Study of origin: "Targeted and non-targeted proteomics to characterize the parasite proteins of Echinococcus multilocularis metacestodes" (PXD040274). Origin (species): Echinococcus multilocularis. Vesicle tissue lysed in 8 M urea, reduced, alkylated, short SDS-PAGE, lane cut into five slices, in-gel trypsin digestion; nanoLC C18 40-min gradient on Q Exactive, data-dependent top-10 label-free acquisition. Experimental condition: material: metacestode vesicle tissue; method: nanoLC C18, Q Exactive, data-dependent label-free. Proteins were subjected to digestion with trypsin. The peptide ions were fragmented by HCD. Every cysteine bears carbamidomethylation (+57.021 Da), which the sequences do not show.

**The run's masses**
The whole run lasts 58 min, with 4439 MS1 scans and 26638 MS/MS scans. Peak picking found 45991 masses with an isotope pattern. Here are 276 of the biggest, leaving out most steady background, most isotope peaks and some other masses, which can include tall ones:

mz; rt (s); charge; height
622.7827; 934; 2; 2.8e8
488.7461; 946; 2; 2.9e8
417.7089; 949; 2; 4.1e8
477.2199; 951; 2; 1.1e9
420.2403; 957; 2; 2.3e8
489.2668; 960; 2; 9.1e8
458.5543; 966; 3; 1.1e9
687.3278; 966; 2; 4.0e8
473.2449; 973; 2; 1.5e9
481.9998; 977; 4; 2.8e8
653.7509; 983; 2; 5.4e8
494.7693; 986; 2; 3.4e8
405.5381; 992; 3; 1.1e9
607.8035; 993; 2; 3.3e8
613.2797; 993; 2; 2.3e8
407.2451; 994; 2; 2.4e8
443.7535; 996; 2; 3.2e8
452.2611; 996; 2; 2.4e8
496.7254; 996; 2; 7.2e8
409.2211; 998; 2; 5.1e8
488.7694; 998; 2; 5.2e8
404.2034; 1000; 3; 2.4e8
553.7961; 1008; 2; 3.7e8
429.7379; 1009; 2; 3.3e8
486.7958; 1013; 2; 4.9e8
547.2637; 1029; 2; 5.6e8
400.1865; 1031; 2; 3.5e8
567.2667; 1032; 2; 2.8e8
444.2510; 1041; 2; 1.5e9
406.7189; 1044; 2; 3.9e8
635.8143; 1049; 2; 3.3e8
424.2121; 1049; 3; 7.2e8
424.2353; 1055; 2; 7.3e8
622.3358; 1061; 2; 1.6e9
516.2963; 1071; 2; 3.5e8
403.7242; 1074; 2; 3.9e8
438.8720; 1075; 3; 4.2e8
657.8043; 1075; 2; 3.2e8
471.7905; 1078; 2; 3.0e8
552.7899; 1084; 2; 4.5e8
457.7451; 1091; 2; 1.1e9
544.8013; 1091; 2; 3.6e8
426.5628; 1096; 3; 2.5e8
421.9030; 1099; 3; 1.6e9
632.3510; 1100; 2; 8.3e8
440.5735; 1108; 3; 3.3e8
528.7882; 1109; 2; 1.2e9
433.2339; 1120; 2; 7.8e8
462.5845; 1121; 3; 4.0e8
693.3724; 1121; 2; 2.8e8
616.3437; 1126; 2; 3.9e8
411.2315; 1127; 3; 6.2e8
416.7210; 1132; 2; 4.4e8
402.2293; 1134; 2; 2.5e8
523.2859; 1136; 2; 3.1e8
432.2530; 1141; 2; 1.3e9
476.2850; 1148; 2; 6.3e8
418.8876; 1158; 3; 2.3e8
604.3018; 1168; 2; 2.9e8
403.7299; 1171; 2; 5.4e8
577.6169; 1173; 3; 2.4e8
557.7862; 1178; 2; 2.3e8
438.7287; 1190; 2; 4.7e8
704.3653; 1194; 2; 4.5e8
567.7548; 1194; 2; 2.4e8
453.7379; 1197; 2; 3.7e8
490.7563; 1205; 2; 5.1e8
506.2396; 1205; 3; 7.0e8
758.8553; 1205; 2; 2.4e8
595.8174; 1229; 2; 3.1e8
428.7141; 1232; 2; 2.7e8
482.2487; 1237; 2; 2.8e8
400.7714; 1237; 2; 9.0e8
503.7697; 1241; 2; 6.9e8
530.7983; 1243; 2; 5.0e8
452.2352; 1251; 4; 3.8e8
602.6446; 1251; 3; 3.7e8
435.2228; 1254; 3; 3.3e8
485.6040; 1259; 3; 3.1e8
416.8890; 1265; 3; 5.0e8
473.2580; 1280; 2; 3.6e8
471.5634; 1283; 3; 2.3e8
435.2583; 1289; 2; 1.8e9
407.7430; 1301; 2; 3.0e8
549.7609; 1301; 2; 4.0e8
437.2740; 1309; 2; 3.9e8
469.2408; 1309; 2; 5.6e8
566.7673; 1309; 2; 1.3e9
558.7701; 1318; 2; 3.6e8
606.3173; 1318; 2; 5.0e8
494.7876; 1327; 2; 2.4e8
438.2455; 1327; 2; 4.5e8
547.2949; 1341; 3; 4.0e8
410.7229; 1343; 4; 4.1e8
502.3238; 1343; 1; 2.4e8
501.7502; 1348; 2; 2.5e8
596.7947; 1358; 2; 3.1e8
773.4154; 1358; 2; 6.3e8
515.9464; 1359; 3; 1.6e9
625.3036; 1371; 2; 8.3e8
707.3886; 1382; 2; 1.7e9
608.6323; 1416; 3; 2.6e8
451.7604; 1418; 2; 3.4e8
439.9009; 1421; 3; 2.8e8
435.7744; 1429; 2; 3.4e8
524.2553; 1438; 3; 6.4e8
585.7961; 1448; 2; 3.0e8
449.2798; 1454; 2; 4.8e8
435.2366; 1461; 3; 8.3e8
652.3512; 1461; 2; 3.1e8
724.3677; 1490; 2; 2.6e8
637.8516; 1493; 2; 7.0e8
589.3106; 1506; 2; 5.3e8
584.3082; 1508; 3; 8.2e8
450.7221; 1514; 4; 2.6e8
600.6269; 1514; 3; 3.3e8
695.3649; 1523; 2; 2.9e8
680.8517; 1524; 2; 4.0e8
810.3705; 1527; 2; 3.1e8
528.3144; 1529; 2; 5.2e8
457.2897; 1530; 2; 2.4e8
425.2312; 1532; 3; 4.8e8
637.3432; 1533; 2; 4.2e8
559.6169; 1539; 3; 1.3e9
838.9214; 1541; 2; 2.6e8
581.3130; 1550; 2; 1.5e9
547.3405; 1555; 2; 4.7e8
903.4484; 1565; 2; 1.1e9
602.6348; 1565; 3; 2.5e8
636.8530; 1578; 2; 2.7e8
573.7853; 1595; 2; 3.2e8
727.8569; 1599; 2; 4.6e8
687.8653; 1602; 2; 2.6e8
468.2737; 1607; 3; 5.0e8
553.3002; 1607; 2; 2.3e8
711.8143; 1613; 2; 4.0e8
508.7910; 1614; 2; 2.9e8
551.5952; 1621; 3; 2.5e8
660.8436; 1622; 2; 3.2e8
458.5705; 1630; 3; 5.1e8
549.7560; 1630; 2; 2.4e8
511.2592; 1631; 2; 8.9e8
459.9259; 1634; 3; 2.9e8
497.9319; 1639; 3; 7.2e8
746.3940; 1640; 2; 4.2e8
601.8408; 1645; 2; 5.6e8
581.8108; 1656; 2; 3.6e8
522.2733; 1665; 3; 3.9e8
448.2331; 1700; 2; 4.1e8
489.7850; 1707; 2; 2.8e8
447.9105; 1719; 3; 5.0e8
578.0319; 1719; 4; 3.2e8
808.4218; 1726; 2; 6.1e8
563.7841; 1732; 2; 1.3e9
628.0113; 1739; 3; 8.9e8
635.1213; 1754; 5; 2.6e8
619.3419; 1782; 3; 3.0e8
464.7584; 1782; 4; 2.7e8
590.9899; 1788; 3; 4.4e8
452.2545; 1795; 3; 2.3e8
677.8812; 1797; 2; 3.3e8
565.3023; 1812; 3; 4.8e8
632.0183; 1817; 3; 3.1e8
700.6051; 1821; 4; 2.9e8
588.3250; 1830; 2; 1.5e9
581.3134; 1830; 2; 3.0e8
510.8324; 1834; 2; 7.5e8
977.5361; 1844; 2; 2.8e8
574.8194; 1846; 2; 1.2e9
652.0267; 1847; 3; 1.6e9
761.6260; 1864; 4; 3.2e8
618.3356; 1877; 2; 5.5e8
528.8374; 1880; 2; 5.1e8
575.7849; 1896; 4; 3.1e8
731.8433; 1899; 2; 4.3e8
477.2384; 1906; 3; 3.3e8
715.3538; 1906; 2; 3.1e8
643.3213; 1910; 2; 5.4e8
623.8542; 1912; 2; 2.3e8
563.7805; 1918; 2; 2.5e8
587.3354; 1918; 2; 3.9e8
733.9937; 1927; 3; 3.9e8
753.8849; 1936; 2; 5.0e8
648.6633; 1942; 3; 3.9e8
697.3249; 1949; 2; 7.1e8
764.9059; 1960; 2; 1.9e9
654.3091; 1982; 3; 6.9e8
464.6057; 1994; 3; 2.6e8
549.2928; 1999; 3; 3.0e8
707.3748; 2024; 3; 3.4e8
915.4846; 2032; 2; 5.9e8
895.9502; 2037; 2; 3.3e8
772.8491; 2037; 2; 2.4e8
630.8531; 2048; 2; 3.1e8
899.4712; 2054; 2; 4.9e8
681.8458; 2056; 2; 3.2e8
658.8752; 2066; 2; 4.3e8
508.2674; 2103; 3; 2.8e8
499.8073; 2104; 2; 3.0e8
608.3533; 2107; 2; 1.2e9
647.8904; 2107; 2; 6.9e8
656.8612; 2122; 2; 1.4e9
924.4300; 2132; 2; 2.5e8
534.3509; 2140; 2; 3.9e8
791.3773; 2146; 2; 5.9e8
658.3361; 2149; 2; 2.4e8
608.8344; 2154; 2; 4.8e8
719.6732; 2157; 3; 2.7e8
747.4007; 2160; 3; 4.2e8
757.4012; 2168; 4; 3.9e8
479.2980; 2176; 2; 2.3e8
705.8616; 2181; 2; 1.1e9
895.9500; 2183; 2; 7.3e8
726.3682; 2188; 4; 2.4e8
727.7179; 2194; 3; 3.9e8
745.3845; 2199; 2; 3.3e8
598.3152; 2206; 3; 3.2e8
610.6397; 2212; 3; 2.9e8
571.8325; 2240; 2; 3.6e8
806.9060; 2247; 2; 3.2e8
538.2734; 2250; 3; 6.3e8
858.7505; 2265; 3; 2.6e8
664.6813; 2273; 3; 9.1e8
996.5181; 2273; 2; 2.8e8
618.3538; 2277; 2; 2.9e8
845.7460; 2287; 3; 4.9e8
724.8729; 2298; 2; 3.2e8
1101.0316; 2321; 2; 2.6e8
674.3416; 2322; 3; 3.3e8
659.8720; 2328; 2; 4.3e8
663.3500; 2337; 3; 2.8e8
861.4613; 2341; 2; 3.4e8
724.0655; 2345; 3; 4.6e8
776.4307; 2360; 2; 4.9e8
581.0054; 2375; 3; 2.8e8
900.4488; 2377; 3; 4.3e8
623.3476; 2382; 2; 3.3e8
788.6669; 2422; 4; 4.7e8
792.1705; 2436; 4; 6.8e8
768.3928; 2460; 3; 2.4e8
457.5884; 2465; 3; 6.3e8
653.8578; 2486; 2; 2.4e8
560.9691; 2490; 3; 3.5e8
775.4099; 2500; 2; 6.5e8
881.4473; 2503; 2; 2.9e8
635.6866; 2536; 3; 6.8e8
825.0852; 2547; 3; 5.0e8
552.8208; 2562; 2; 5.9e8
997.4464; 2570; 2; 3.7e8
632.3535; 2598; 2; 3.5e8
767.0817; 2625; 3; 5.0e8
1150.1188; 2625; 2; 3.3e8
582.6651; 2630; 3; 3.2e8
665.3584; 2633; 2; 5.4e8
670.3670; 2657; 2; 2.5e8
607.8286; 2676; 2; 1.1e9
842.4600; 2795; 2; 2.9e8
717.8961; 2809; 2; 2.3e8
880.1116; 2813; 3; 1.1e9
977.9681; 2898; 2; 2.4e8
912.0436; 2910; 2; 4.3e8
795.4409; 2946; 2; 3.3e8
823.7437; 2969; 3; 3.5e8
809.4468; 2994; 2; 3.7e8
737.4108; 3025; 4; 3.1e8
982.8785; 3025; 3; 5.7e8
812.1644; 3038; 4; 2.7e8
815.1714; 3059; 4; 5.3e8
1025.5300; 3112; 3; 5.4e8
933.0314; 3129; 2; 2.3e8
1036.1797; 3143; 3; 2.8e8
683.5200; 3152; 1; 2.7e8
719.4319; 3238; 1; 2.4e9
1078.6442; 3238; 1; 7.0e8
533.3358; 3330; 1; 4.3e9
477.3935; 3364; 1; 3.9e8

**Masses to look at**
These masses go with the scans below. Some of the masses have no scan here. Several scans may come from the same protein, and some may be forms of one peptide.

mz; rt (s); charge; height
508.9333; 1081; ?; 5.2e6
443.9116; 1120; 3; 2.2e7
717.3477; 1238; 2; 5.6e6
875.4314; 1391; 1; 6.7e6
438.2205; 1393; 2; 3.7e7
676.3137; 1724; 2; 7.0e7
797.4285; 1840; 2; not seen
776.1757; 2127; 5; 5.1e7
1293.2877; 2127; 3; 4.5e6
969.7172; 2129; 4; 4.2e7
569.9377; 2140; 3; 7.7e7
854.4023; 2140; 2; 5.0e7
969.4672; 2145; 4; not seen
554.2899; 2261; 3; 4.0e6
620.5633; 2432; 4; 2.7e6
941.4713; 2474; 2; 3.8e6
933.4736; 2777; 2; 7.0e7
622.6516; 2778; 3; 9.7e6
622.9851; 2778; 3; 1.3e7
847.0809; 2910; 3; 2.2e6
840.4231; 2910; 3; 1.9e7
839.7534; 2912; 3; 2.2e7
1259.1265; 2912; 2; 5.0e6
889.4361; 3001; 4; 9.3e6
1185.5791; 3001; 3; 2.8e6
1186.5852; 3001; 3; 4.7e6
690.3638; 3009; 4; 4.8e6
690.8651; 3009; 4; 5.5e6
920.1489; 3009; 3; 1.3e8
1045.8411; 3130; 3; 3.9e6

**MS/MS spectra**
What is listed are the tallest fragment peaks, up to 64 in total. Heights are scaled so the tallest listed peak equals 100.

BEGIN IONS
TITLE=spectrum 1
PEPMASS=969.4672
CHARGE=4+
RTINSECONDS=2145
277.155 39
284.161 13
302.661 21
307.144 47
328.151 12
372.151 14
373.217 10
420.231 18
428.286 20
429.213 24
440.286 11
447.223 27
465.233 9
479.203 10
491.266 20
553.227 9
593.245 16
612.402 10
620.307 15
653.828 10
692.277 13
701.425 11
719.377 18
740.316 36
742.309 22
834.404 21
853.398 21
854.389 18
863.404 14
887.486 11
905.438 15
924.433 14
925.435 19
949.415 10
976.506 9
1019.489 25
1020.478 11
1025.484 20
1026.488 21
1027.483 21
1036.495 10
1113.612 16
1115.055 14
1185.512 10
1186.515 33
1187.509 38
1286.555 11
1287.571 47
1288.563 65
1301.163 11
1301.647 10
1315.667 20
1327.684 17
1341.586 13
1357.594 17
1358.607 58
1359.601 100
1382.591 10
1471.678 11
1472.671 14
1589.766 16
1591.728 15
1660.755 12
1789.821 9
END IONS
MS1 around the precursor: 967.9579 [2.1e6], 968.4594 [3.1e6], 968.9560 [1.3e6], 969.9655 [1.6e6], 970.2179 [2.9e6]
Peak labels:
  307.14 y2 +CK
  420.23 y3 +L
  491.27 y4 +A
  620.31 y5 +E
  719.38 y6 +V
  834.40 y7 +D
  905.44 y8 +A
  1019.49 y9 +N
  1591.73 y14
  1789.82 y16 +PT
  1115.06 y20²⁺
  1301.16 y23²⁺ +PFK
  553.23 b5
  372.15 b4-H2O
  863.40 b15-H2O²⁺
  440.29 internal-KPTL
Candidates: {"SSSQYFDCNGKPFKPTLKPTPNFDVNADVEALCK": "90%"}
Likely interfering peptide: YLSTIATCTAIFNCSGR, 2+, precursor 967.96. Ions: b2 277.16, b4 465.23, y4 479.20, y5 593.25, y6 740.32, y7 853.40, y8 924.43, y9 1025.48, y10 1185.51, y11 1286.56, y12 1357.59

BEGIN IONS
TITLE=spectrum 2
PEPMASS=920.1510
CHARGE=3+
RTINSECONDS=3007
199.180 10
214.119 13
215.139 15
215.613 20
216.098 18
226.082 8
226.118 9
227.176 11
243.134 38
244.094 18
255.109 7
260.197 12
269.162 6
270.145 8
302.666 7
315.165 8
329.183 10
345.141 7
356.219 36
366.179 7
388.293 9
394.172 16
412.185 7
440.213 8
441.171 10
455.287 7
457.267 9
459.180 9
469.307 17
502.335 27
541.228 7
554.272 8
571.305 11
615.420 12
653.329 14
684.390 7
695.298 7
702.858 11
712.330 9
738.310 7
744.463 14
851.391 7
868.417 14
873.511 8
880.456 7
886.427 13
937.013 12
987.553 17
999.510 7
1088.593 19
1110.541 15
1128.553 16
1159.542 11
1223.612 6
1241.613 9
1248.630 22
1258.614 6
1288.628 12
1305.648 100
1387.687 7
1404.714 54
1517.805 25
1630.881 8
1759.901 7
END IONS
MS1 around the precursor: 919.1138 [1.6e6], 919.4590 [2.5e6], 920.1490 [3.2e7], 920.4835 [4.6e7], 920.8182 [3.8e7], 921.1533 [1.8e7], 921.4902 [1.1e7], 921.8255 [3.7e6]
Peak labels:
  260.20 y2 +LK
  388.29 y3 +K
  502.34 y4 +N
  615.42 y5 +I
  744.46 y6 +E
  873.51 y7 +E
  987.55 y8 +N
  1088.59 y9 +T
  1248.63 y10 +C
  1305.65 y11 +G
  653.33 y11²⁺
  1404.71 y12 +V
  702.86 y12²⁺
  1517.81 y13 +I
  1630.88 y14 +I
  880.46 y15²⁺ +E
  937.01 y16²⁺ +I
  214.12 b3 +GVG
  315.17 b4 +T
  886.43 b9
  999.51 b10 +I
  1128.55 b11 +E
  1288.63 y11-NH3
  1387.69 y12-NH3
  412.19 b5-NH3
  541.23 b6-NH3
  868.42 b9-H2O
  1110.54 b11-H2O
  1223.61 b12-H2O
  199.18 internal-II-CO
  215.14 internal-TI
  216.10 internal-TN
  226.08 internal-NE-H2O
  227.18 internal-II
  243.13 internal-IE
  244.09 internal-NE
  329.18 internal-NTI
  345.14 internal-TNE
  356.22 internal-IIE
  455.29 internal-EIIV
  457.27 internal-TIIE
Candidates: {"GVGTNENTIIEIIVGCTNEEINKLK": "99%"}

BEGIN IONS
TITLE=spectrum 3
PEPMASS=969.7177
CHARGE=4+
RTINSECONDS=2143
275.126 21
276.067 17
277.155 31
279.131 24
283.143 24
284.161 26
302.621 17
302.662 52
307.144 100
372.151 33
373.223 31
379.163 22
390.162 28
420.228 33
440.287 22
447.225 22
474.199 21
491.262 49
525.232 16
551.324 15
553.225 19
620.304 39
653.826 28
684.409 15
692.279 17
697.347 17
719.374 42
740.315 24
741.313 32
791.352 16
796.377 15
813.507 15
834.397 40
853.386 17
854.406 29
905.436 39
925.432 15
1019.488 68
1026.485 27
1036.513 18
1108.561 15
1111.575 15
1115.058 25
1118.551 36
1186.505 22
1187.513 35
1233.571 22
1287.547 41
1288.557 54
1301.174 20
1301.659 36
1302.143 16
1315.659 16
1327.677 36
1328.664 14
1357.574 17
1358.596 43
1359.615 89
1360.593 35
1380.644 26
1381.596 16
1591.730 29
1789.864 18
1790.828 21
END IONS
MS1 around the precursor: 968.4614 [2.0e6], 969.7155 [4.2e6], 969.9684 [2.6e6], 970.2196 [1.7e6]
Peak labels:
  307.14 y2 +CK
  420.23 y3 +L
  491.26 y4 +A
  620.30 y5 +E
  719.37 y6 +V
  834.40 y7 +D
  905.44 y8 +A
  1019.49 y9 +N
  1118.55 y10 +V
  1233.57 y11 +D
  1380.64 y12 +F
  1591.73 y14 +PN
  796.38 y14²⁺
  1789.86 y16 +PT
  1115.06 y20²⁺
  1301.17 y23²⁺ +PFK
  390.16 b4
  553.23 b5 +Y
  372.15 b4-H2O
  525.23 a5
  373.22 internal-KPF
  379.16 internal-SQY
  440.29 internal-KPTL
  474.20 internal-PNFD
  684.41 internal-PFKPTL
Candidates: {"SSSQYFDCNGKPFKPTLKPTPNFDVNADVEALCK at M+1": "85%", "SSSQYFDCN(+0.98)GKPFKPTLKPTPNFDVNADVEALCK": "10%"}
The 1 Da shift has two readings: isotope or deamidation.

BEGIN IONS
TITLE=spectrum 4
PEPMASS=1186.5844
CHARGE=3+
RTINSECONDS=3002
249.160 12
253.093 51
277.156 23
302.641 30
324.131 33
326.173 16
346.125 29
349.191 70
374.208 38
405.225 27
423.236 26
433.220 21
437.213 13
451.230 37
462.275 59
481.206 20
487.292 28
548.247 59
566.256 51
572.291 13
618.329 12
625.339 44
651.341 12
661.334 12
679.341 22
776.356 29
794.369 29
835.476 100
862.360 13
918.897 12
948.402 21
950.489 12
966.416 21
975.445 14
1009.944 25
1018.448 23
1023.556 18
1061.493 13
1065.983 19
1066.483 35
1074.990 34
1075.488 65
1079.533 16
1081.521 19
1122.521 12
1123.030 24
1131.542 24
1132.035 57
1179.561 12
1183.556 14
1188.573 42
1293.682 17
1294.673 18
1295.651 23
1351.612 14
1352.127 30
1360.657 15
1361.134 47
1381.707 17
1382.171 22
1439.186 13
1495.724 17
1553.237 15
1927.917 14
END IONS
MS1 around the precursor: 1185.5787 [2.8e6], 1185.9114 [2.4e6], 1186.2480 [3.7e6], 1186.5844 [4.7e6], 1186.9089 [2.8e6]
Peak labels:
  349.19 y3 +MAK
  462.28 y4 +L
  625.34 y5 +Y
  835.48 y7 +PI
  1293.68 y11
  451.23 b4
  566.26 b5 +D
  679.34 b6 +L
  794.37 b7 +D
  966.42 b9 +GD
  1018.45 b18²⁺
  1074.99 b19²⁺ +I
  1131.54 b20²⁺ +L
  433.22 b4-H2O
  548.25 b5-H2O
  661.33 b6-H2O
  776.36 b7-H2O
  948.40 b9-H2O
  1061.49 b10-H2O
  1065.98 b19-H2O²⁺
  1066.48 b19-NH3²⁺
  1122.52 b20-H2O²⁺
  1351.61 b24-H2O²⁺
  1352.13 b24-NH3²⁺
  423.24 a4
  249.16 internal-IY-CO
  253.09 internal-HD
  277.16 internal-IY
  324.13 internal-AHD
  326.17 internal-DPI
  346.13 internal-TED
  374.21 internal-PIY
  437.21 internal-LAHD
  481.21 internal-HDLD
  487.29 internal-PIYL
  618.33 internal-PIYLM
  1075.49 b19²⁺ 13C
  1123.03 b20-H2O²⁺ 13C
  1132.04 b20²⁺ 13C
Candidates: {"ELAHDLDGDLSGYFRDCAILLTEDPIYLMAK at M+3": "90%"}

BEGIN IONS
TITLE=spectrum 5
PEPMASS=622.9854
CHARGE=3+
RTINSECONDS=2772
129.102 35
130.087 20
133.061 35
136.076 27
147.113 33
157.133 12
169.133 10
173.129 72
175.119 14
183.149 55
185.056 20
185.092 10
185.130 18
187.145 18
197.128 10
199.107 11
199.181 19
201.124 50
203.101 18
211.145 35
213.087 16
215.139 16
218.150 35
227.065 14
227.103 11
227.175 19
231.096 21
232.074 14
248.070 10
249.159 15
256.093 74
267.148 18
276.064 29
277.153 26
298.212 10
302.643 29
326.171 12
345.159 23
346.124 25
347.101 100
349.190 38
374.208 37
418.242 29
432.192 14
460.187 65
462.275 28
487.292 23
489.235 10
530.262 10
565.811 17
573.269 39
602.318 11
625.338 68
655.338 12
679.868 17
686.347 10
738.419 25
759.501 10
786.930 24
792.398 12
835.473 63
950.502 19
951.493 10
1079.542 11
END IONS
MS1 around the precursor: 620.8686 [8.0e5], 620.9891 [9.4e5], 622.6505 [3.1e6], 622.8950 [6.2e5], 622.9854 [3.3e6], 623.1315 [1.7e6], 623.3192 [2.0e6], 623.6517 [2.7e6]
Peak labels:
  147.11 y1 +K
  218.15 y2 +A
  349.19 y3 +M
  462.28 y4 +L
  625.34 y5 +Y
  738.42 y6 +I
  835.47 y7 +P
  418.24 y7²⁺
  950.50 y8 +D
  1079.54 y9 +E
  276.06 b2 +DC
  347.10 b3 +A
  460.19 b4 +I
  573.27 b5 +L
  686.35 b6 +L
  129.10 y1-H2O
  130.09 y1-NH3
  201.12 y2-NH3
  786.93 y14-H2O²⁺
  248.07 a2
  432.19 a4
  157.13 internal-AI-CO
  183.15 internal-PI-CO
  185.09 internal-DP-CO
  185.13 internal-AI
  187.15 internal-LT-CO
  197.13 internal-LT-H2O
  199.18 internal-IL-CO
  203.10 internal-TE-CO
  211.15 internal-PI
  213.09 internal-DP
  215.14 internal-LT
  227.18 internal-IL
  231.10 internal-TE
  232.07 internal-CA
  249.16 internal-IY-CO
  277.15 internal-IY
  298.21 internal-AIL
  326.17 internal-DPI
  345.16 internal-CAI
  346.12 internal-TED
  374.21 internal-PIY
  487.29 internal-PIYL
  489.24 internal-DPIY
  136.08 Y immonium
Candidates: {"DCAILLTEDPIYLMAK at M+1": "99%"}

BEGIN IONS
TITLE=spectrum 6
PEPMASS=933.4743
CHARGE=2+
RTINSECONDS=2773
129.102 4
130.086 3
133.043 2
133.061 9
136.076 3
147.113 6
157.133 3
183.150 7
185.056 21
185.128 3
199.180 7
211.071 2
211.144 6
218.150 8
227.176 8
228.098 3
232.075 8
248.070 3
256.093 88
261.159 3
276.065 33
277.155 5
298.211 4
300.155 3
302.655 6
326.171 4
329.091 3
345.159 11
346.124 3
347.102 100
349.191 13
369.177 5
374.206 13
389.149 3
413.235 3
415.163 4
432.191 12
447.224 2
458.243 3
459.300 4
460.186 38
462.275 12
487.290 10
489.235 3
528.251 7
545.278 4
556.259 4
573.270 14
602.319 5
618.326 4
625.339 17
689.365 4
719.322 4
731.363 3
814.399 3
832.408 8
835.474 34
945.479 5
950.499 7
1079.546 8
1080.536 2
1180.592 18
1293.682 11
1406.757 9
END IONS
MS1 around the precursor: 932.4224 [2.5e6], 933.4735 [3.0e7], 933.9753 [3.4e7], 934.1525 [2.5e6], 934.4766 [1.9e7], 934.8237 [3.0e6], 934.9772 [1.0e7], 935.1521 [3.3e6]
Peak labels:
  147.11 y1 +K
  218.15 y2 +A
  349.19 y3 +M
  462.28 y4 +L
  625.34 y5 +Y
  835.47 y7 +PI
  950.50 y8 +D
  1079.55 y9 +E
  1180.59 y10 +T
  1293.68 y11 +L
  1406.76 y12 +L
  276.07 b2 +DC
  347.10 b3 +A
  460.19 b4 +I
  573.27 b5 +L
  129.10 y1-H2O
  130.09 y1-NH3
  329.09 b3-H2O
  248.07 a2
  432.19 a4
  545.28 a5
  157.13 internal-AI-CO
  183.15 internal-PI-CO
  185.13 internal-AI
  199.18 internal-IL-CO
  211.14 internal-PI
  227.18 internal-IL
  232.08 internal-CA
  277.16 internal-IY
  298.21 internal-AIL
  326.17 internal-DPI
  345.16 internal-CAI
  346.12 internal-TED
  374.21 internal-PIY
  458.24 internal-CAIL
  487.29 internal-PIYL
  489.24 internal-DPIY
  689.37 internal-PIYLMA
  133.04 C(cam) immonium
  136.08 Y immonium
Candidates: {"DCAILLTEDPIYLMAK": "99%"}

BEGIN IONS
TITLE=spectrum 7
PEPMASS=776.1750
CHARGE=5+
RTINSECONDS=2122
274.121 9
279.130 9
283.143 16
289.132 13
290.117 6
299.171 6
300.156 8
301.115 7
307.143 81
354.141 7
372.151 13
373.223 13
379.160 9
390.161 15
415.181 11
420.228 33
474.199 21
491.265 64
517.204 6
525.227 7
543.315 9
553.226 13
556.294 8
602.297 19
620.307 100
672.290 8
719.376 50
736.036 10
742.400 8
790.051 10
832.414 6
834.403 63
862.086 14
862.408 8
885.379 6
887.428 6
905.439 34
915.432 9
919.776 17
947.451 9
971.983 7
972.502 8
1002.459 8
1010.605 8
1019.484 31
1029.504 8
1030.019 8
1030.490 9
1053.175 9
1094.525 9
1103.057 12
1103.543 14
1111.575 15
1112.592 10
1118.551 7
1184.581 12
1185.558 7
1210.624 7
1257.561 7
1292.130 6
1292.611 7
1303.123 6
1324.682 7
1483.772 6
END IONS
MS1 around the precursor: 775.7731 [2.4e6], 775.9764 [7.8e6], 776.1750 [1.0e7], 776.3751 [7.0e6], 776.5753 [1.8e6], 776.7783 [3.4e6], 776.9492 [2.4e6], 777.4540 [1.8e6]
Peak labels:
  307.14 y2 +CK
  420.23 y3 +L
  491.27 y4 +A
  620.31 y5 +E
  719.38 y6 +V
  834.40 y7 +D
  905.44 y8 +A
  1019.48 y9 +N
  1118.55 y10 +V
  390.16 b4
  553.23 b5 +Y
  832.41 b22³⁺
  919.78 b24³⁺ +FD
  289.13 y2-H2O
  290.12 y2-NH3
  602.30 y5-H2O
  887.43 y8-H2O
  1002.46 y9-NH3
  372.15 b4-H2O
  525.23 a5
  274.12 internal-LC
  300.16 internal-VEA
  301.12 internal-NAD
  373.22 internal-KPF
  379.16 internal-SQY
  415.18 internal-ADVE
  474.20 internal-PNFD
Candidates: {"SSSQYFDCNGKPFKPTLKPTPNFDVNADVEALCK at M+2": "60%", "SSSQYFDCN(+0.98)GKPFKPTLKPTPNFDVNADVEALCK at M+1": "25%"}
The 1 Da shift has two readings: isotope or deamidation.

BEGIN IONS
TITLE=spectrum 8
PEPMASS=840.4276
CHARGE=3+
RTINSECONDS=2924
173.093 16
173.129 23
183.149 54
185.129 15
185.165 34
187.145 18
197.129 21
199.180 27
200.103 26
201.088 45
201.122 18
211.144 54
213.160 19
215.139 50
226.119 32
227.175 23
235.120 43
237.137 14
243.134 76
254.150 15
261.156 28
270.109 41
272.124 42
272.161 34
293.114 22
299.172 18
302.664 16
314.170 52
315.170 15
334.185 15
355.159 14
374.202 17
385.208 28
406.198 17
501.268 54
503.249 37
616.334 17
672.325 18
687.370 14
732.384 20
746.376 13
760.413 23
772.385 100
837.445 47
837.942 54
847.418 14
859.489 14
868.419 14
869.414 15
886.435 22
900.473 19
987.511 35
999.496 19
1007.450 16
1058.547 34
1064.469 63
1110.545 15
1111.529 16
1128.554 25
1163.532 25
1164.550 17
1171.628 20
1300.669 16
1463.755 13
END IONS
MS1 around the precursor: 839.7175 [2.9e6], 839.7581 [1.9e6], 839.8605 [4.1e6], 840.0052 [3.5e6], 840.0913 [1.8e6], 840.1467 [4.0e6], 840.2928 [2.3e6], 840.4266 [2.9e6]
Peak labels:
  261.16 y2 +NK
  746.38 y6
  847.42 y7 +T
  1007.45 y8 +C
  1064.47 y9 +G
  1163.53 y10 +V
  315.17 b4
  886.44 b9
  999.50 b10 +I
  1128.55 b11 +E
  868.42 b9-H2O
  869.41 b9-NH3
  1110.55 b11-H2O
  1111.53 b11-NH3
Candidates: {"GVGTNENTIIEIIVGCTNEEINK at M+2": "90%"}

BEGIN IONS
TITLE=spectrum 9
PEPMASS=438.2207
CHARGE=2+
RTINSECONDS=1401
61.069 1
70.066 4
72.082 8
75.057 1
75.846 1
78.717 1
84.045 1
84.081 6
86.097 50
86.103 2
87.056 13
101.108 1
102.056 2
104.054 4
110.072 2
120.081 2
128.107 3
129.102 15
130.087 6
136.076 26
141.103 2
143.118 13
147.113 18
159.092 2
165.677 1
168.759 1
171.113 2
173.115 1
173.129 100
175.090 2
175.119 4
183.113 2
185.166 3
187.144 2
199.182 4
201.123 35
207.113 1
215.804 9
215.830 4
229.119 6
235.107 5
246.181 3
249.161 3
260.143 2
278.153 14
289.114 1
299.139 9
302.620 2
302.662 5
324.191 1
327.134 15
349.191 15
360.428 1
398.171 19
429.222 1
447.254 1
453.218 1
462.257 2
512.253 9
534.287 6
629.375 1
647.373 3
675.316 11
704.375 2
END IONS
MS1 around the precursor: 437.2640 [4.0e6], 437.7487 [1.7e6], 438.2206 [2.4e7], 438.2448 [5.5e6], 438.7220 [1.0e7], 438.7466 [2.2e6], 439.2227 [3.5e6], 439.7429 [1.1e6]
Peak labels:
  147.11 y1 +K
  278.15 y2 +M
  349.19 y3 +A
  512.25 y4 +Y
  675.32 y5 +Y
  201.12 b2 +SL
  129.10 y1-H2O
  130.09 y1-NH3
  260.14 y2-H2O
  183.11 b2-H2O
  173.13 a2
  207.11 internal-YA-CO
  235.11 internal-YA
  299.14 internal-YY-CO
  327.13 internal-YY
  398.17 internal-YYA
  84.08 K-NH3 immonium
  86.10 L/I immonium
  101.11 K immonium
  104.05 M immonium
  136.08 Y immonium
Candidates: {"SLYYAMK": "99%"}

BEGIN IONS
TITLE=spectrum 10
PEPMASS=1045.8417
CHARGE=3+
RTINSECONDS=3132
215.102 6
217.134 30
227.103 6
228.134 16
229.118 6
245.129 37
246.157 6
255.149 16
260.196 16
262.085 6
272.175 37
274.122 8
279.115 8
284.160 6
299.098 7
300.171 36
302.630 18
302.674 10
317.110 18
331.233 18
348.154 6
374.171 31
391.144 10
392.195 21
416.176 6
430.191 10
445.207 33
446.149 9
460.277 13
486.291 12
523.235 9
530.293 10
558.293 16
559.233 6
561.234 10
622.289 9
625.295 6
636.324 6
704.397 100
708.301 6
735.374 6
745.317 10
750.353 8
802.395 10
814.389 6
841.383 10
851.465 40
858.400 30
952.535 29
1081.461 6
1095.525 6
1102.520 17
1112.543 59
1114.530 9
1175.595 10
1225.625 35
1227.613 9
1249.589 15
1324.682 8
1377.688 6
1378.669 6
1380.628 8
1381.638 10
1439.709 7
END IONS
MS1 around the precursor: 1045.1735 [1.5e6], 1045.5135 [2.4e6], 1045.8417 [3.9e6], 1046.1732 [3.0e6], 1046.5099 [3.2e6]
Peak labels: none made
Candidates: no peptide assigned

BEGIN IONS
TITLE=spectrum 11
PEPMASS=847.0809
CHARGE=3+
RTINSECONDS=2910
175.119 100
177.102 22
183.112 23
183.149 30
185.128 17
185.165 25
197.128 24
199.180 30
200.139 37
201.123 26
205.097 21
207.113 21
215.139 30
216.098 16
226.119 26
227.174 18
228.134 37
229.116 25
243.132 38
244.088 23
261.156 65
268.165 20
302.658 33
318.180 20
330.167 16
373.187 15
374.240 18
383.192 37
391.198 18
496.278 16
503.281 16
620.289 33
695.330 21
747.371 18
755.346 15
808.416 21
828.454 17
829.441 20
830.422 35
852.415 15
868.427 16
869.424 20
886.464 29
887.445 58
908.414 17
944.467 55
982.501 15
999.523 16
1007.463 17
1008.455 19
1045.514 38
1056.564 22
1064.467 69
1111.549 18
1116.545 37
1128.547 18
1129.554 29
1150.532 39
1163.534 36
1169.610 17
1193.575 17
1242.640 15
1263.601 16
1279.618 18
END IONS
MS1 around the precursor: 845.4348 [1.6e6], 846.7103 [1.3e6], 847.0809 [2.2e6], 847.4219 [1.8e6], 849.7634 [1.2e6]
Peak labels:
  261.16 y2 +NK
  374.24 y3 +I
  503.28 y4 +E
  1064.47 y9
  1163.53 y10 +V
  908.41 b9
  1150.53 b11 +IE
Candidates: {"GVGTNENTIIEIIVGCTNEEINK plus a sodium ion in place of a proton (+21.982 Da), site not determined": "40%"}

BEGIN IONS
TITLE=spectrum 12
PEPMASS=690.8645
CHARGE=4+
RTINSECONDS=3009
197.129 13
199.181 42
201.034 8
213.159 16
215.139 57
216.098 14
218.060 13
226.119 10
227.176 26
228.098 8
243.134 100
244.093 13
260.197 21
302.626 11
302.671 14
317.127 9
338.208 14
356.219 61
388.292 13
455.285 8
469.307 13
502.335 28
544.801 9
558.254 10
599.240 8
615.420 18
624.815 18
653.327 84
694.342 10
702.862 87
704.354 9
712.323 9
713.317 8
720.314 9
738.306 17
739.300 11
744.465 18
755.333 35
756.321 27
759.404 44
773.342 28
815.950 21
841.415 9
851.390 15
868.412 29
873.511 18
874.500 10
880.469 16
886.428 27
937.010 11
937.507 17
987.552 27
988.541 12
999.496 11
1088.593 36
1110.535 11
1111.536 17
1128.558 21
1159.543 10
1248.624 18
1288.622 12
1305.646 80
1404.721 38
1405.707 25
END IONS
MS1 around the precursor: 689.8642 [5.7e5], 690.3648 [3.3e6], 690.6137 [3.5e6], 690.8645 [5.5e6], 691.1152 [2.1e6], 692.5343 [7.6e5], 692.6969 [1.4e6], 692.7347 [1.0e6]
Peak labels:
  260.20 y2 +LK
  388.29 y3 +K
  502.34 y4 +N
  615.42 y5 +I
  744.47 y6 +E
  873.51 y7 +E
  987.55 y8 +N
  1088.59 y9 +T
  544.80 y9²⁺
  1248.62 y10 +C
  624.82 y10²⁺
  1305.65 y11 +G
  653.33 y11²⁺
  1404.72 y12 +V
  702.86 y12²⁺
  759.40 y13²⁺ +I
  815.95 y14²⁺ +I
  880.47 y15²⁺ +E
  937.01 y16²⁺ +I
  558.25 b6
  773.34 b8 +NT
  886.43 b9 +I
  1128.56 b11 +IE
  1288.62 y11-NH3
  694.34 y12-NH3²⁺
  755.33 b8-H2O
  756.32 b8-NH3
  868.41 b9-H2O
  1110.54 b11-H2O
  1111.54 b11-NH3
  197.13 internal-TI-H2O
  199.18 internal-II-CO
  213.16 internal-IV
  215.14 internal-TI
  216.10 internal-TN
  218.06 internal-GC
  227.18 internal-II
  243.13 internal-IE
  244.09 internal-NE
  317.13 internal-VGC
  338.21 internal-IIE-H2O
  356.22 internal-IIE
  455.29 internal-EIIV
  937.51 y16²⁺ 13C
Candidates: {"GVGTNENTIIEIIVGCTNEEINKLK at M+2": "99%"}

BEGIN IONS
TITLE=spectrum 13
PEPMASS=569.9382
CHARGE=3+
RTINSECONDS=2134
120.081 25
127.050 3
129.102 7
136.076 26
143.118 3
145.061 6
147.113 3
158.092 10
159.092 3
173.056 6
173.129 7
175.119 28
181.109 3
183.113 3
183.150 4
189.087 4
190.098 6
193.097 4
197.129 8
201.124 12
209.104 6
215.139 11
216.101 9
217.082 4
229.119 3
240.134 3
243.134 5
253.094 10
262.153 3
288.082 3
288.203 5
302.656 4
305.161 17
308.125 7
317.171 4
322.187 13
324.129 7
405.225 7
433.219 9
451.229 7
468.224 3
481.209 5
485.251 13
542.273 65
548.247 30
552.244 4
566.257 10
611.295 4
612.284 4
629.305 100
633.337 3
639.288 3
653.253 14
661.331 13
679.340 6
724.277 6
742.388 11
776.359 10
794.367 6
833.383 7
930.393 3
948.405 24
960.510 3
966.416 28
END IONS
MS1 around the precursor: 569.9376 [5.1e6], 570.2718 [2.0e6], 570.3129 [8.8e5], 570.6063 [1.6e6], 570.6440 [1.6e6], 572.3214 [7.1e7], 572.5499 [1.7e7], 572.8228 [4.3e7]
Peak labels:
  175.12 y1 +R
  322.19 y2 +F
  485.25 y3 +Y
  542.27 y4 +G
  629.31 y5 +S
  742.39 y6 +L
  243.13 b2 +EL
  451.23 b4 +AH
  566.26 b5 +D
  679.34 b6 +L
  794.37 b7 +D
  966.42 b9 +GD
  612.28 b12²⁺ +LSG
  158.09 y1-NH3
  305.16 y2-NH3
  468.22 y3-NH3
  611.30 y5-H2O
  433.22 b4-H2O
  548.25 b5-H2O
  661.33 b6-H2O
  776.36 b7-H2O
  833.38 b8-H2O
  948.41 b9-H2O
  215.14 a2
  127.05 internal-SG-H2O
  145.06 internal-SG
  173.06 internal-DG
  173.13 internal-LS-CO
  181.11 internal-AH-CO
  183.11 internal-LS-H2O
  201.12 internal-LS
  209.10 internal-AH
  229.12 internal-DL
  253.09 internal-HD
  288.08 internal-DGD
  308.13 internal-SGY
  324.13 internal-AHD
  120.08 F immonium
  136.08 Y immonium
Candidates: {"ELAHDLDGDLSGYFR": "99%"}

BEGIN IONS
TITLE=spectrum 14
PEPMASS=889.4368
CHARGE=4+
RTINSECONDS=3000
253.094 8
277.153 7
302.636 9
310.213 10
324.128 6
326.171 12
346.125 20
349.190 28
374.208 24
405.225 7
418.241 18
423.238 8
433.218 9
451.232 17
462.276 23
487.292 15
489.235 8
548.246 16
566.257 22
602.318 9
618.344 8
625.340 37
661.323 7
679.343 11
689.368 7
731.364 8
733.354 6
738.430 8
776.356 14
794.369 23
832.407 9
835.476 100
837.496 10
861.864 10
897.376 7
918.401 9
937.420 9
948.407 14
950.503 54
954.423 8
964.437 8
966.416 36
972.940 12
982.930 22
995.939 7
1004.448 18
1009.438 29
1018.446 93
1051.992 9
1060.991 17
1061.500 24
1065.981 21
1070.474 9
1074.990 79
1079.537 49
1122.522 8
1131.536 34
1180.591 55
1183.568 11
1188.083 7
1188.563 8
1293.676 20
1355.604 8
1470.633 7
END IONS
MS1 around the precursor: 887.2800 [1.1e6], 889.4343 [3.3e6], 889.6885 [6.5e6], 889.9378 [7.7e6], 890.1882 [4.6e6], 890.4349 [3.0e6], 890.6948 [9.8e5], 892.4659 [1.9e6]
Compared with scan 6, this peptide measures about 1688.78 Da heavier. The peaks in common include scan 6's y3, y4, y5, y7, y8, y9, y10 and y11.
Peak labels:
  349.19 y3 +MAK
  462.28 y4 +L
  625.34 y5 +Y
  738.43 y6 +I
  835.48 y7 +P
  418.24 y7²⁺
  950.50 y8 +D
  1079.54 y9 +E
  1180.59 y10 +T
  1293.68 y11 +L
  451.23 b4
  566.26 b5 +D
  679.34 b6 +L
  794.37 b7 +D
  966.42 b9 +GD
  982.93 b17²⁺
  1018.45 b18²⁺ +A
  1074.99 b19²⁺ +I
  1131.54 b20²⁺ +L
  1188.08 b21²⁺ +L
  433.22 b4-H2O
  548.25 b5-H2O
  776.36 b7-H2O
  948.41 b9-H2O
  1061.50 b10-H2O
  1009.44 b18-H2O²⁺
  1065.98 b19-H2O²⁺
  1122.52 b20-H2O²⁺
  423.24 a4
  253.09 internal-HD
  277.15 internal-IY
  324.13 internal-AHD
  326.17 internal-DPI
  346.13 internal-TED
  374.21 internal-PIY
  487.29 internal-PIYL
  489.24 internal-DPIY
  689.37 internal-PIYLMA
Candidates: {"ELAHDLDGDLSGYFRDCAILLTEDPIYLMAK": "99%"}

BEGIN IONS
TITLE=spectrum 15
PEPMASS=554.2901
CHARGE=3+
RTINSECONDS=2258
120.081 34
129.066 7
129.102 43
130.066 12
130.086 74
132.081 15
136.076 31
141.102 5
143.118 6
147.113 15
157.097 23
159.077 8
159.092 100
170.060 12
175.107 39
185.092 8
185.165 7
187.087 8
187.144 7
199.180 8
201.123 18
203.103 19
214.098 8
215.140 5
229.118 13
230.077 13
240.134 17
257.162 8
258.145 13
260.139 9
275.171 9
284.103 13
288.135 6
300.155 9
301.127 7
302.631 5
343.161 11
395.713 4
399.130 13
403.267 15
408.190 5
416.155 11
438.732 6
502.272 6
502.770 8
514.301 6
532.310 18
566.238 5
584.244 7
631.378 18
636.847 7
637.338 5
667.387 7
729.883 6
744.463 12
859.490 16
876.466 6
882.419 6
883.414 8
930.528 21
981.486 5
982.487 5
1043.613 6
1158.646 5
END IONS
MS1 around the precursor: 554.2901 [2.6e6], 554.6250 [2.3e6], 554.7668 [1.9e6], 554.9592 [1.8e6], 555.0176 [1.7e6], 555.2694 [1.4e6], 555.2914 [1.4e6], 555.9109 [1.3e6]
Peak labels: none made
Candidates: no peptide assigned

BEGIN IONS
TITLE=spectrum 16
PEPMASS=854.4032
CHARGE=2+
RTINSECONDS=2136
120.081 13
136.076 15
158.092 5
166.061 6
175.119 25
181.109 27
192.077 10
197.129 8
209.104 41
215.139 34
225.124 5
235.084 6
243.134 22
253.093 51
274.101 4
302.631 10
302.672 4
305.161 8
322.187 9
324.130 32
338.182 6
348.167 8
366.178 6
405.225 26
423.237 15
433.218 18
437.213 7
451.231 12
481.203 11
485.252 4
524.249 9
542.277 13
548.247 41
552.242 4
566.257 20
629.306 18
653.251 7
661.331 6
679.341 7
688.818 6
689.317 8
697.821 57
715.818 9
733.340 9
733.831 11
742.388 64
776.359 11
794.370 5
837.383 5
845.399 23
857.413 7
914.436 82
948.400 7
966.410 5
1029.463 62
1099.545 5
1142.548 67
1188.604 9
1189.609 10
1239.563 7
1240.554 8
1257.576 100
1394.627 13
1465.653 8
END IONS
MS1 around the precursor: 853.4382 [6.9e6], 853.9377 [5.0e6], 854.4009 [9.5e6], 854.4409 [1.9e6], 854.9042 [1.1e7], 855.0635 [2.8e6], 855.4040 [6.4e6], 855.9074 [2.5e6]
Same neutral mass as scan 13, at another charge and at about the same time. Recurring here: scan 13's b7, b9, y1, y2, y3, y4, y5 and y6.
Peak labels:
  175.12 y1 +R
  322.19 y2 +F
  485.25 y3 +Y
  542.28 y4 +G
  629.31 y5 +S
  742.39 y6 +L
  857.41 y7 +D
  914.44 y8 +G
  1029.46 y9 +D
  1142.55 y10 +L
  1257.58 y11 +D
  1394.63 y12 +H
  697.82 y12²⁺
  733.34 y13²⁺ +A
  243.13 b2 +EL
  451.23 b4 +AH
  566.26 b5 +D
  679.34 b6 +L
  794.37 b7 +D
  966.41 b9 +GD
  158.09 y1-NH3
  305.16 y2-NH3
  1239.56 y11-H2O
  1240.55 y11-NH3
  688.82 y12-H2O²⁺
  225.12 b2-H2O
  433.22 b4-H2O
  548.25 b5-H2O
  661.33 b6-H2O
  776.36 b7-H2O
  948.40 b9-H2O
  215.14 a2
  423.24 a4
  845.40 precursor-H2O²⁺
  181.11 internal-AH-CO
  209.10 internal-AH
  253.09 internal-HD
  324.13 internal-AHD
  366.18 internal-HDL
  437.21 internal-LAHD
  481.20 internal-HDLD
  120.08 F immonium
  136.08 Y immonium
  689.32 y12-H2O²⁺ 13C
Candidates: {"ELAHDLDGDLSGYFR": "99%"}

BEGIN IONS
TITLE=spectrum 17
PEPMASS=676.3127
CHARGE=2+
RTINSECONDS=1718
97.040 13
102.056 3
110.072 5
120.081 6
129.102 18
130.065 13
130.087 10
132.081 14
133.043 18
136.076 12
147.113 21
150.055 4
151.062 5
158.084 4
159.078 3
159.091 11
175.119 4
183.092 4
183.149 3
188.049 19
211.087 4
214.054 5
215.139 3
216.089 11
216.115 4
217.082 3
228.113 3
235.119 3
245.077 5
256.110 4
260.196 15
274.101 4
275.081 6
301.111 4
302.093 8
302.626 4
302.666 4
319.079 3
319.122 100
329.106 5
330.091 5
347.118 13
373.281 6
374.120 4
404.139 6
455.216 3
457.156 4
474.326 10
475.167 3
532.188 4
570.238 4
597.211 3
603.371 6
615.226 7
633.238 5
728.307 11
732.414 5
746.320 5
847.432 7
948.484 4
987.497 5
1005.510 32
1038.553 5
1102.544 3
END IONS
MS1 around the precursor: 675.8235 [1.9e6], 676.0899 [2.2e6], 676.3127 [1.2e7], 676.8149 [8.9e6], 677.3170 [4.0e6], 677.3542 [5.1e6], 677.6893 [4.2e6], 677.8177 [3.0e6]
Peak labels:
  147.11 y1 +K
  260.20 y2 +I
  373.28 y3 +I
  474.33 y4 +T
  603.37 y5 +E
  732.41 y6 +E
  847.43 y7 +D
  948.48 y8 +T
  1005.51 y9 +G
  347.12 b2 +CW
  404.14 b3 +G
  129.10 y1-H2O
  130.09 y1-NH3
  987.50 y9-H2O
  329.11 b2-H2O
  133.04 a1
  319.12 a2
  159.08 internal-GT
  215.14 internal-TI
  217.08 internal-TD
  245.08 internal-DE
  274.10 internal-GTD
  374.12 internal-DEE
  475.17 internal-TDEE
  102.06 E immonium
  159.09 W immonium
Candidates: {"CWGTDEETIIK": "99%"}

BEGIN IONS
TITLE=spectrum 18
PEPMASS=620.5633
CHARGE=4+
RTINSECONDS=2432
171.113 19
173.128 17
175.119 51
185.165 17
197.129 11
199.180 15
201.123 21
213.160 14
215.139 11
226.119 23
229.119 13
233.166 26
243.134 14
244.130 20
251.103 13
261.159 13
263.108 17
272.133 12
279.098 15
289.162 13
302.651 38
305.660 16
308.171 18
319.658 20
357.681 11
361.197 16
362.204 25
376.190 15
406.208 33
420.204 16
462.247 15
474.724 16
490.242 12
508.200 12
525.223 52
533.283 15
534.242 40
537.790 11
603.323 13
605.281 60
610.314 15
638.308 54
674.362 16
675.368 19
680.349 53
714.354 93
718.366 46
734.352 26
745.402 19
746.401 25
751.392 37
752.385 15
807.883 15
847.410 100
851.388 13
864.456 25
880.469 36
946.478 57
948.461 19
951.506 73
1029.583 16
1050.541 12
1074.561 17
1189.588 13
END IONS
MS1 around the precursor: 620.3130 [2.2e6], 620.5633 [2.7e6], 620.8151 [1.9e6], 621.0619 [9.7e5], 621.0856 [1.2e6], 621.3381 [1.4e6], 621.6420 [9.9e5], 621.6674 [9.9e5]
Peak labels: none made
Candidates: not identified
Several fragments fit a peptide of similar m/z: GRPTSTNPVASIFAWTR, 3+, precursor 620.99. Ions: y1 175.12, y3 462.25, y4 533.28, y5 680.35, b7 714.35, y7 880.47, y8 951.51

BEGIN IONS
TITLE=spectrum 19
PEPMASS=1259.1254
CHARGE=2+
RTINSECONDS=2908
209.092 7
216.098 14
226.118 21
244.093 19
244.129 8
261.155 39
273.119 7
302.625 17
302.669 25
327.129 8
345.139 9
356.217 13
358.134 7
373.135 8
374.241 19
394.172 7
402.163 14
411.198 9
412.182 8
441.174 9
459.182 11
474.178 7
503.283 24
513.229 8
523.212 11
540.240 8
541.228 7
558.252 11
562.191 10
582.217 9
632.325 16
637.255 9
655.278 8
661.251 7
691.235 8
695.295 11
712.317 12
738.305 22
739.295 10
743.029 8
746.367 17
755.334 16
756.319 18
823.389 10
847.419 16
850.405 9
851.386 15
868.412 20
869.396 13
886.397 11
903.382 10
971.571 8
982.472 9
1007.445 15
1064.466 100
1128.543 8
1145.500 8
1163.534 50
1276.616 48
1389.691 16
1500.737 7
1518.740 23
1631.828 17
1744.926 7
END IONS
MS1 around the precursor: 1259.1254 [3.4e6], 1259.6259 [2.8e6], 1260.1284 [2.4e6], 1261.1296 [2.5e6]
Relative to scan 2, this peptide measures about 241.19 Da lighter. Recurring here: scan 2's b11. Shifted by that mass: that scan's y7 to 632.33 (y5 here), y8 to 746.37 (y6 here), y10 to 1007.45 (y8 here), y11 to 1064.47 (y9 here), y12 to 1163.53 (y10 here).
Peak labels:
  261.16 y2 +NK
  374.24 y3 +I
  503.28 y4 +E
  632.33 y5 +E
  746.37 y6 +N
  847.42 y7 +T
  1007.45 y8 +C
  1064.47 y9 +G
  1163.53 y10 +V
  1276.62 y11 +I
  1389.69 y12 +I
  1518.74 y13 +E
  1631.83 y14 +I
  1744.93 y15 +I
  558.25 b6
  1128.54 b11
  244.13 y2-NH3
  1500.74 y13-H2O
  411.20 b5-H2O
  412.18 b5-NH3
  540.24 b6-H2O
  541.23 b6-NH3
  755.33 b8-H2O
  756.32 b8-NH3
  868.41 b9-H2O
  869.40 b9-NH3
  982.47 b10-NH3
  216.10 internal-TN
  244.09 internal-NE
  273.12 internal-GTN
  327.13 internal-TNE-H2O
  345.14 internal-TNE
  356.22 internal-IIE
  358.13 internal-NEN
  373.14 internal-NEE
  402.16 internal-GTNE
  459.18 internal-TNEN
Candidates: {"GVGTNENTIIEIIVGCTNEEINK": "99%"}

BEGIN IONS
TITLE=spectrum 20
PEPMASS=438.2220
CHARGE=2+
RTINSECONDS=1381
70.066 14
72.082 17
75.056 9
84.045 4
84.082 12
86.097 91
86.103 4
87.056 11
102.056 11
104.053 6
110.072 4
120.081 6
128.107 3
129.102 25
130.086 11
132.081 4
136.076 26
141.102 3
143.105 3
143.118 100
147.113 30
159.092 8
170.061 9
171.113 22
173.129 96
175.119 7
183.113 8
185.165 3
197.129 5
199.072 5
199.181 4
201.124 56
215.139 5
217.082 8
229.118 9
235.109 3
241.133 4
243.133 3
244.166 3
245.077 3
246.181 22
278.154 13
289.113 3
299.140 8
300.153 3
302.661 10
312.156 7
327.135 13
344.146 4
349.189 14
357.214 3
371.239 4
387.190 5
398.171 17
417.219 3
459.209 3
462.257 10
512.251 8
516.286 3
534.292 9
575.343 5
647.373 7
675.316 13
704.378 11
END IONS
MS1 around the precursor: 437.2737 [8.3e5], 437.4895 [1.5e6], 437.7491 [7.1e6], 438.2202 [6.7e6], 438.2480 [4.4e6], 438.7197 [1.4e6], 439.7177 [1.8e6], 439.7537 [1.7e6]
The same precursor as scan 9 and at about the same time. Shared peaks include that scan's b2, y1, y2, y3, y4 and y5.
Peak labels:
  147.11 y1 +K
  278.15 y2 +M
  349.19 y3 +A
  512.25 y4 +Y
  675.32 y5 +Y
  201.12 b2 +SL
  129.10 y1-H2O
  130.09 y1-NH3
  183.11 b2-H2O
  173.13 a2
  235.11 internal-YA
  299.14 internal-YY-CO
  327.14 internal-YY
  398.17 internal-YYA
  84.08 K-NH3 immonium
  86.10 L/I immonium
  104.05 M immonium
  136.08 Y immonium
Candidates: {"SLYYAMK": "99%"}
Likely interfering peptide: GIELSEVK, 2+, precursor 437.75. Ions: b2 171.11, y2 246.18, b3 300.15, y4 462.26, y5 575.34, y6 704.38

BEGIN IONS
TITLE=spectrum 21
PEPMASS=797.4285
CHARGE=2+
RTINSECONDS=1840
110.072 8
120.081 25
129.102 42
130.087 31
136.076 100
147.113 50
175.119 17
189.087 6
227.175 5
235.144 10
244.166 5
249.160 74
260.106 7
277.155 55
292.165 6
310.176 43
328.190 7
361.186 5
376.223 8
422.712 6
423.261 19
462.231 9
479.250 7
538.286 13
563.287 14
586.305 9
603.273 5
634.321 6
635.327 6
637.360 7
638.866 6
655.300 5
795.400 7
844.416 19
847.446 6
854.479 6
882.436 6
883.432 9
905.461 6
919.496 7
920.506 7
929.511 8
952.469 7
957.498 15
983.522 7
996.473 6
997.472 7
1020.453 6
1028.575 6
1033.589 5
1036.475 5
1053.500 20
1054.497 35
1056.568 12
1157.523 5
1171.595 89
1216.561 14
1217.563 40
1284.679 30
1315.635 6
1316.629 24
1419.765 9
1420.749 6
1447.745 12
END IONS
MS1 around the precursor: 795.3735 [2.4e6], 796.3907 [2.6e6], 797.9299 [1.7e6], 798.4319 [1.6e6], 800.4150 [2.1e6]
Peak labels:
  147.11 y1 +K
  310.18 y2 +Y
  423.26 y3 +L
  538.29 y4 +D
  637.36 y5 +V
  638.87 y10²⁺
  189.09 b2 +TS
  603.27 b5 +EER
  844.42 b7 +LQ
  422.71 b7²⁺
  957.50 b8 +I
  479.25 b8²⁺
  1056.57 b9 +V
  1171.60 b10 +D
  586.31 b10²⁺
  1284.68 b11 +L
  1447.75 b12 +Y
  129.10 y1-H2O
  130.09 y1-NH3
  292.17 y2-H2O
  929.51 a8
  1028.58 a9
  249.16 internal-LY-CO
  277.16 internal-LY
  136.08 Y immonium
Candidates: {"TSEERLQIVDLYK": "99%"}

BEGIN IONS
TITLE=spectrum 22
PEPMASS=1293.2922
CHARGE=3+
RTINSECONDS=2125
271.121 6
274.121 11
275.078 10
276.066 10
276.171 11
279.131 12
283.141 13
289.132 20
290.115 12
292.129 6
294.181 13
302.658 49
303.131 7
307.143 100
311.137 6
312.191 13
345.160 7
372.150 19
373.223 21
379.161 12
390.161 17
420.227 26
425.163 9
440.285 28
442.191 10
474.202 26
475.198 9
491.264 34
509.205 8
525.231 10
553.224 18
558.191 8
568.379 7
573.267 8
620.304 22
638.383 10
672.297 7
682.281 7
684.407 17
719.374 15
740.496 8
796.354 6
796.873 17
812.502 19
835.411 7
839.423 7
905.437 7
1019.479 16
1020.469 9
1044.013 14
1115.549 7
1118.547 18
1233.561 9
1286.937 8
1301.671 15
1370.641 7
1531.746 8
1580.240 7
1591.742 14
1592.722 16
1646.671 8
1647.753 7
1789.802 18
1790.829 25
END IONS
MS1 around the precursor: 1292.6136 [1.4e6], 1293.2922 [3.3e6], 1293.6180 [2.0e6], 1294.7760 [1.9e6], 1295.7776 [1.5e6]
Peak labels:
  307.14 y2 +CK
  420.23 y3 +L
  491.26 y4 +A
  620.30 y5 +E
  719.37 y6 +V
  905.44 y8 +AD
  1019.48 y9 +N
  1118.55 y10 +V
  1592.72 y14
  796.87 y14²⁺
  1790.83 y16 +PT
  1115.55 y20²⁺
  1301.67 y23²⁺ +PFK
  390.16 b4
  553.22 b5 +Y
  289.13 y2-H2O
  290.12 y2-NH3
  1580.24 y28-NH3²⁺
  372.15 b4-H2O
  682.28 b6-H2O
  1370.64 b24-H2O²⁺
  525.23 a5
  1286.94 precursor-NH3³⁺
  274.12 internal-LC
  275.08 internal-CN
  276.07 internal-DC
  276.17 internal-FK
  283.14 internal-YF-CO
  292.13 internal-QY
  294.18 internal-PTL-H2O
  303.13 internal-SSQ
  311.14 internal-YF
  312.19 internal-PTL
  345.16 internal-ALC
  373.22 internal-KPF
  379.16 internal-SQY
  440.29 internal-KPTL
  474.20 internal-EALC
  638.38 internal-PTLKPT
  684.41 internal-PFKPTL
Candidates: {"SSSQYFDCNGKPFKPTLKPTPN(+0.98)FDVNADVEALCK at M+2": "90%"}

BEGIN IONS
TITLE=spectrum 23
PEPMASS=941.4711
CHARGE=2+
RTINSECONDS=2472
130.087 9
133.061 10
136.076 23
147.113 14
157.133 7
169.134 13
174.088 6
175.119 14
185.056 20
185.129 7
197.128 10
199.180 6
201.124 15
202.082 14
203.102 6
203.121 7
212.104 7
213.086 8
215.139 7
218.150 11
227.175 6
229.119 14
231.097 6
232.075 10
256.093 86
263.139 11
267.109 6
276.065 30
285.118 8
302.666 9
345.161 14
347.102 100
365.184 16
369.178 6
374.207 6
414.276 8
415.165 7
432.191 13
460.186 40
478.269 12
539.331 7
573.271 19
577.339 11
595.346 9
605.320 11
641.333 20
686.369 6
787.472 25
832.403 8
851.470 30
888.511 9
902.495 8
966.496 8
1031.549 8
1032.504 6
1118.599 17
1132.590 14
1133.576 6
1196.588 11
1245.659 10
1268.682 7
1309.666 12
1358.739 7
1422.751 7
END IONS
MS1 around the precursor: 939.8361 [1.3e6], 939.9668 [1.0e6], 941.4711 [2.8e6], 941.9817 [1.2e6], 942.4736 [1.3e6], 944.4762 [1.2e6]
Against scan 6, the neutral mass is about 15.99 Da heavier. The peaks in common include scan 6's b2, b3, b4, b5, y1 and y2. Shifted by that mass: that scan's y3 to 365.18, y4 to 478.27, y5 to 641.33, y7 to 851.47, y8 to 966.50.
Peak labels:
  147.11 y1 +K
  218.15 y2 +A
  365.18 y3 +M(+15.99)
  478.27 y4 +L
  641.33 y5 +Y
  851.47 y7 +PI
  966.50 y8 +D
  1196.59 y10 +TE
  1309.67 y11 +L
  1422.75 y12 +L
  276.07 b2 +DC
  347.10 b3 +A
  460.19 b4 +I
  573.27 b5 +L
  130.09 y1-NH3
  201.12 y2-NH3
  787.47 y7-CH4SO
  902.50 y8-CH4SO
  1132.59 y10-CH4SO
  432.19 a4
  157.13 internal-AI-CO
  185.13 internal-AI
  197.13 internal-LT-H2O
  199.18 internal-IL-CO
  203.10 internal-TE-CO
  213.09 internal-DP
  215.14 internal-LT
  227.18 internal-IL
  231.10 internal-TE
  232.08 internal-CA
  345.16 internal-CAI
  374.21 internal-PIY
  136.08 Y immonium
Candidates: {"DCAILLTEDPIYLM(+15.99)AK": "99%"}

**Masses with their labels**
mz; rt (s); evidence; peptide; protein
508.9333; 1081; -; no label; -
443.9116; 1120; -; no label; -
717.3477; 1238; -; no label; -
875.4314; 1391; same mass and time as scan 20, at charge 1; SLYYAMK; Annexin (A0A087W0H7)
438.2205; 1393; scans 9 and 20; SLYYAMK; Annexin (A0A087W0H7)
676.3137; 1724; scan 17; CWGTDEETIIK; Annexin (A0A087W0H7)
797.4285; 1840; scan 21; TSEERLQIVDLYK; Annexin (A0A087W0H7)
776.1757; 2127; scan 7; SSSQYFDCNGKPFKPTLKPTPNFDVNADVEALCK at M+2 (uncertain); Annexin (A0A087W0H7)
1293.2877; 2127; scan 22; SSSQYFDCNGKPFKPTLKPTPN(+0.98)FDVNADVEALCK at M+2; Annexin (A0A087W0H7)
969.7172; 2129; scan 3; SSSQYFDCNGKPFKPTLKPTPNFDVNADVEALCK at M+1; Annexin (A0A087W0H7)
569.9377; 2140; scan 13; ELAHDLDGDLSGYFR; Annexin (A0A087W0H7)
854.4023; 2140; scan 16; ELAHDLDGDLSGYFR; Annexin (A0A087W0H7)
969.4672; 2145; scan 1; SSSQYFDCNGKPFKPTLKPTPNFDVNADVEALCK; Annexin (A0A087W0H7)
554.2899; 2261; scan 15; no label; -
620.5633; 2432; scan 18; no label; -
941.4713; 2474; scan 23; DCAILLTEDPIYLM(+15.99)AK; Annexin (A0A087W0H7)
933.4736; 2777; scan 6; DCAILLTEDPIYLMAK; Annexin (A0A087W0H7)
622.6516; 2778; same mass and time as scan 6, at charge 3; DCAILLTEDPIYLMAK; Annexin (A0A087W0H7)
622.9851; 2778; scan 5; DCAILLTEDPIYLMAK at M+1; Annexin (A0A087W0H7)
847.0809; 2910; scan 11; GVGTNENTIIEIIVGCTNEEINK + a sodium ion in place of a proton (+21.982 Da) (site open) (only a guess); Annexin (A0A087W0H7), if the peptide is right
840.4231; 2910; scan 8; GVGTNENTIIEIIVGCTNEEINK at M+2; Annexin (A0A087W0H7)
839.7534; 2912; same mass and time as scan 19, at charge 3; GVGTNENTIIEIIVGCTNEEINK; Annexin (A0A087W0H7)
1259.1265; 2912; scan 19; GVGTNENTIIEIIVGCTNEEINK; Annexin (A0A087W0H7)
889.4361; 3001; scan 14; ELAHDLDGDLSGYFRDCAILLTEDPIYLMAK; Annexin (A0A087W0H7)
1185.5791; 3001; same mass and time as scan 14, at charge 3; ELAHDLDGDLSGYFRDCAILLTEDPIYLMAK; Annexin (A0A087W0H7)
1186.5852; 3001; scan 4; ELAHDLDGDLSGYFRDCAILLTEDPIYLMAK at M+3; Annexin (A0A087W0H7)
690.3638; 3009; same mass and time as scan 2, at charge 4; GVGTNENTIIEIIVGCTNEEINKLK; Annexin (A0A087W0H7)
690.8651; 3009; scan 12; GVGTNENTIIEIIVGCTNEEINKLK at M+2; Annexin (A0A087W0H7)
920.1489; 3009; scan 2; GVGTNENTIIEIIVGCTNEEINKLK; Annexin (A0A087W0H7)
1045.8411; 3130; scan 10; no label; -

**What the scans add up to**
- Scans 1, 2, 3, 4, 5, 6, 7, 8, 9, 12, 13, 14, 16, 17, 19, 20, 21, 22 and 23: 9 peptides of Annexin (EmuJ_000193700, A0A087W0H7). These scans cover residues 7-40, 44-54, 60-72 and 78-140 of its 354 residues. Scan 11 may belong here too.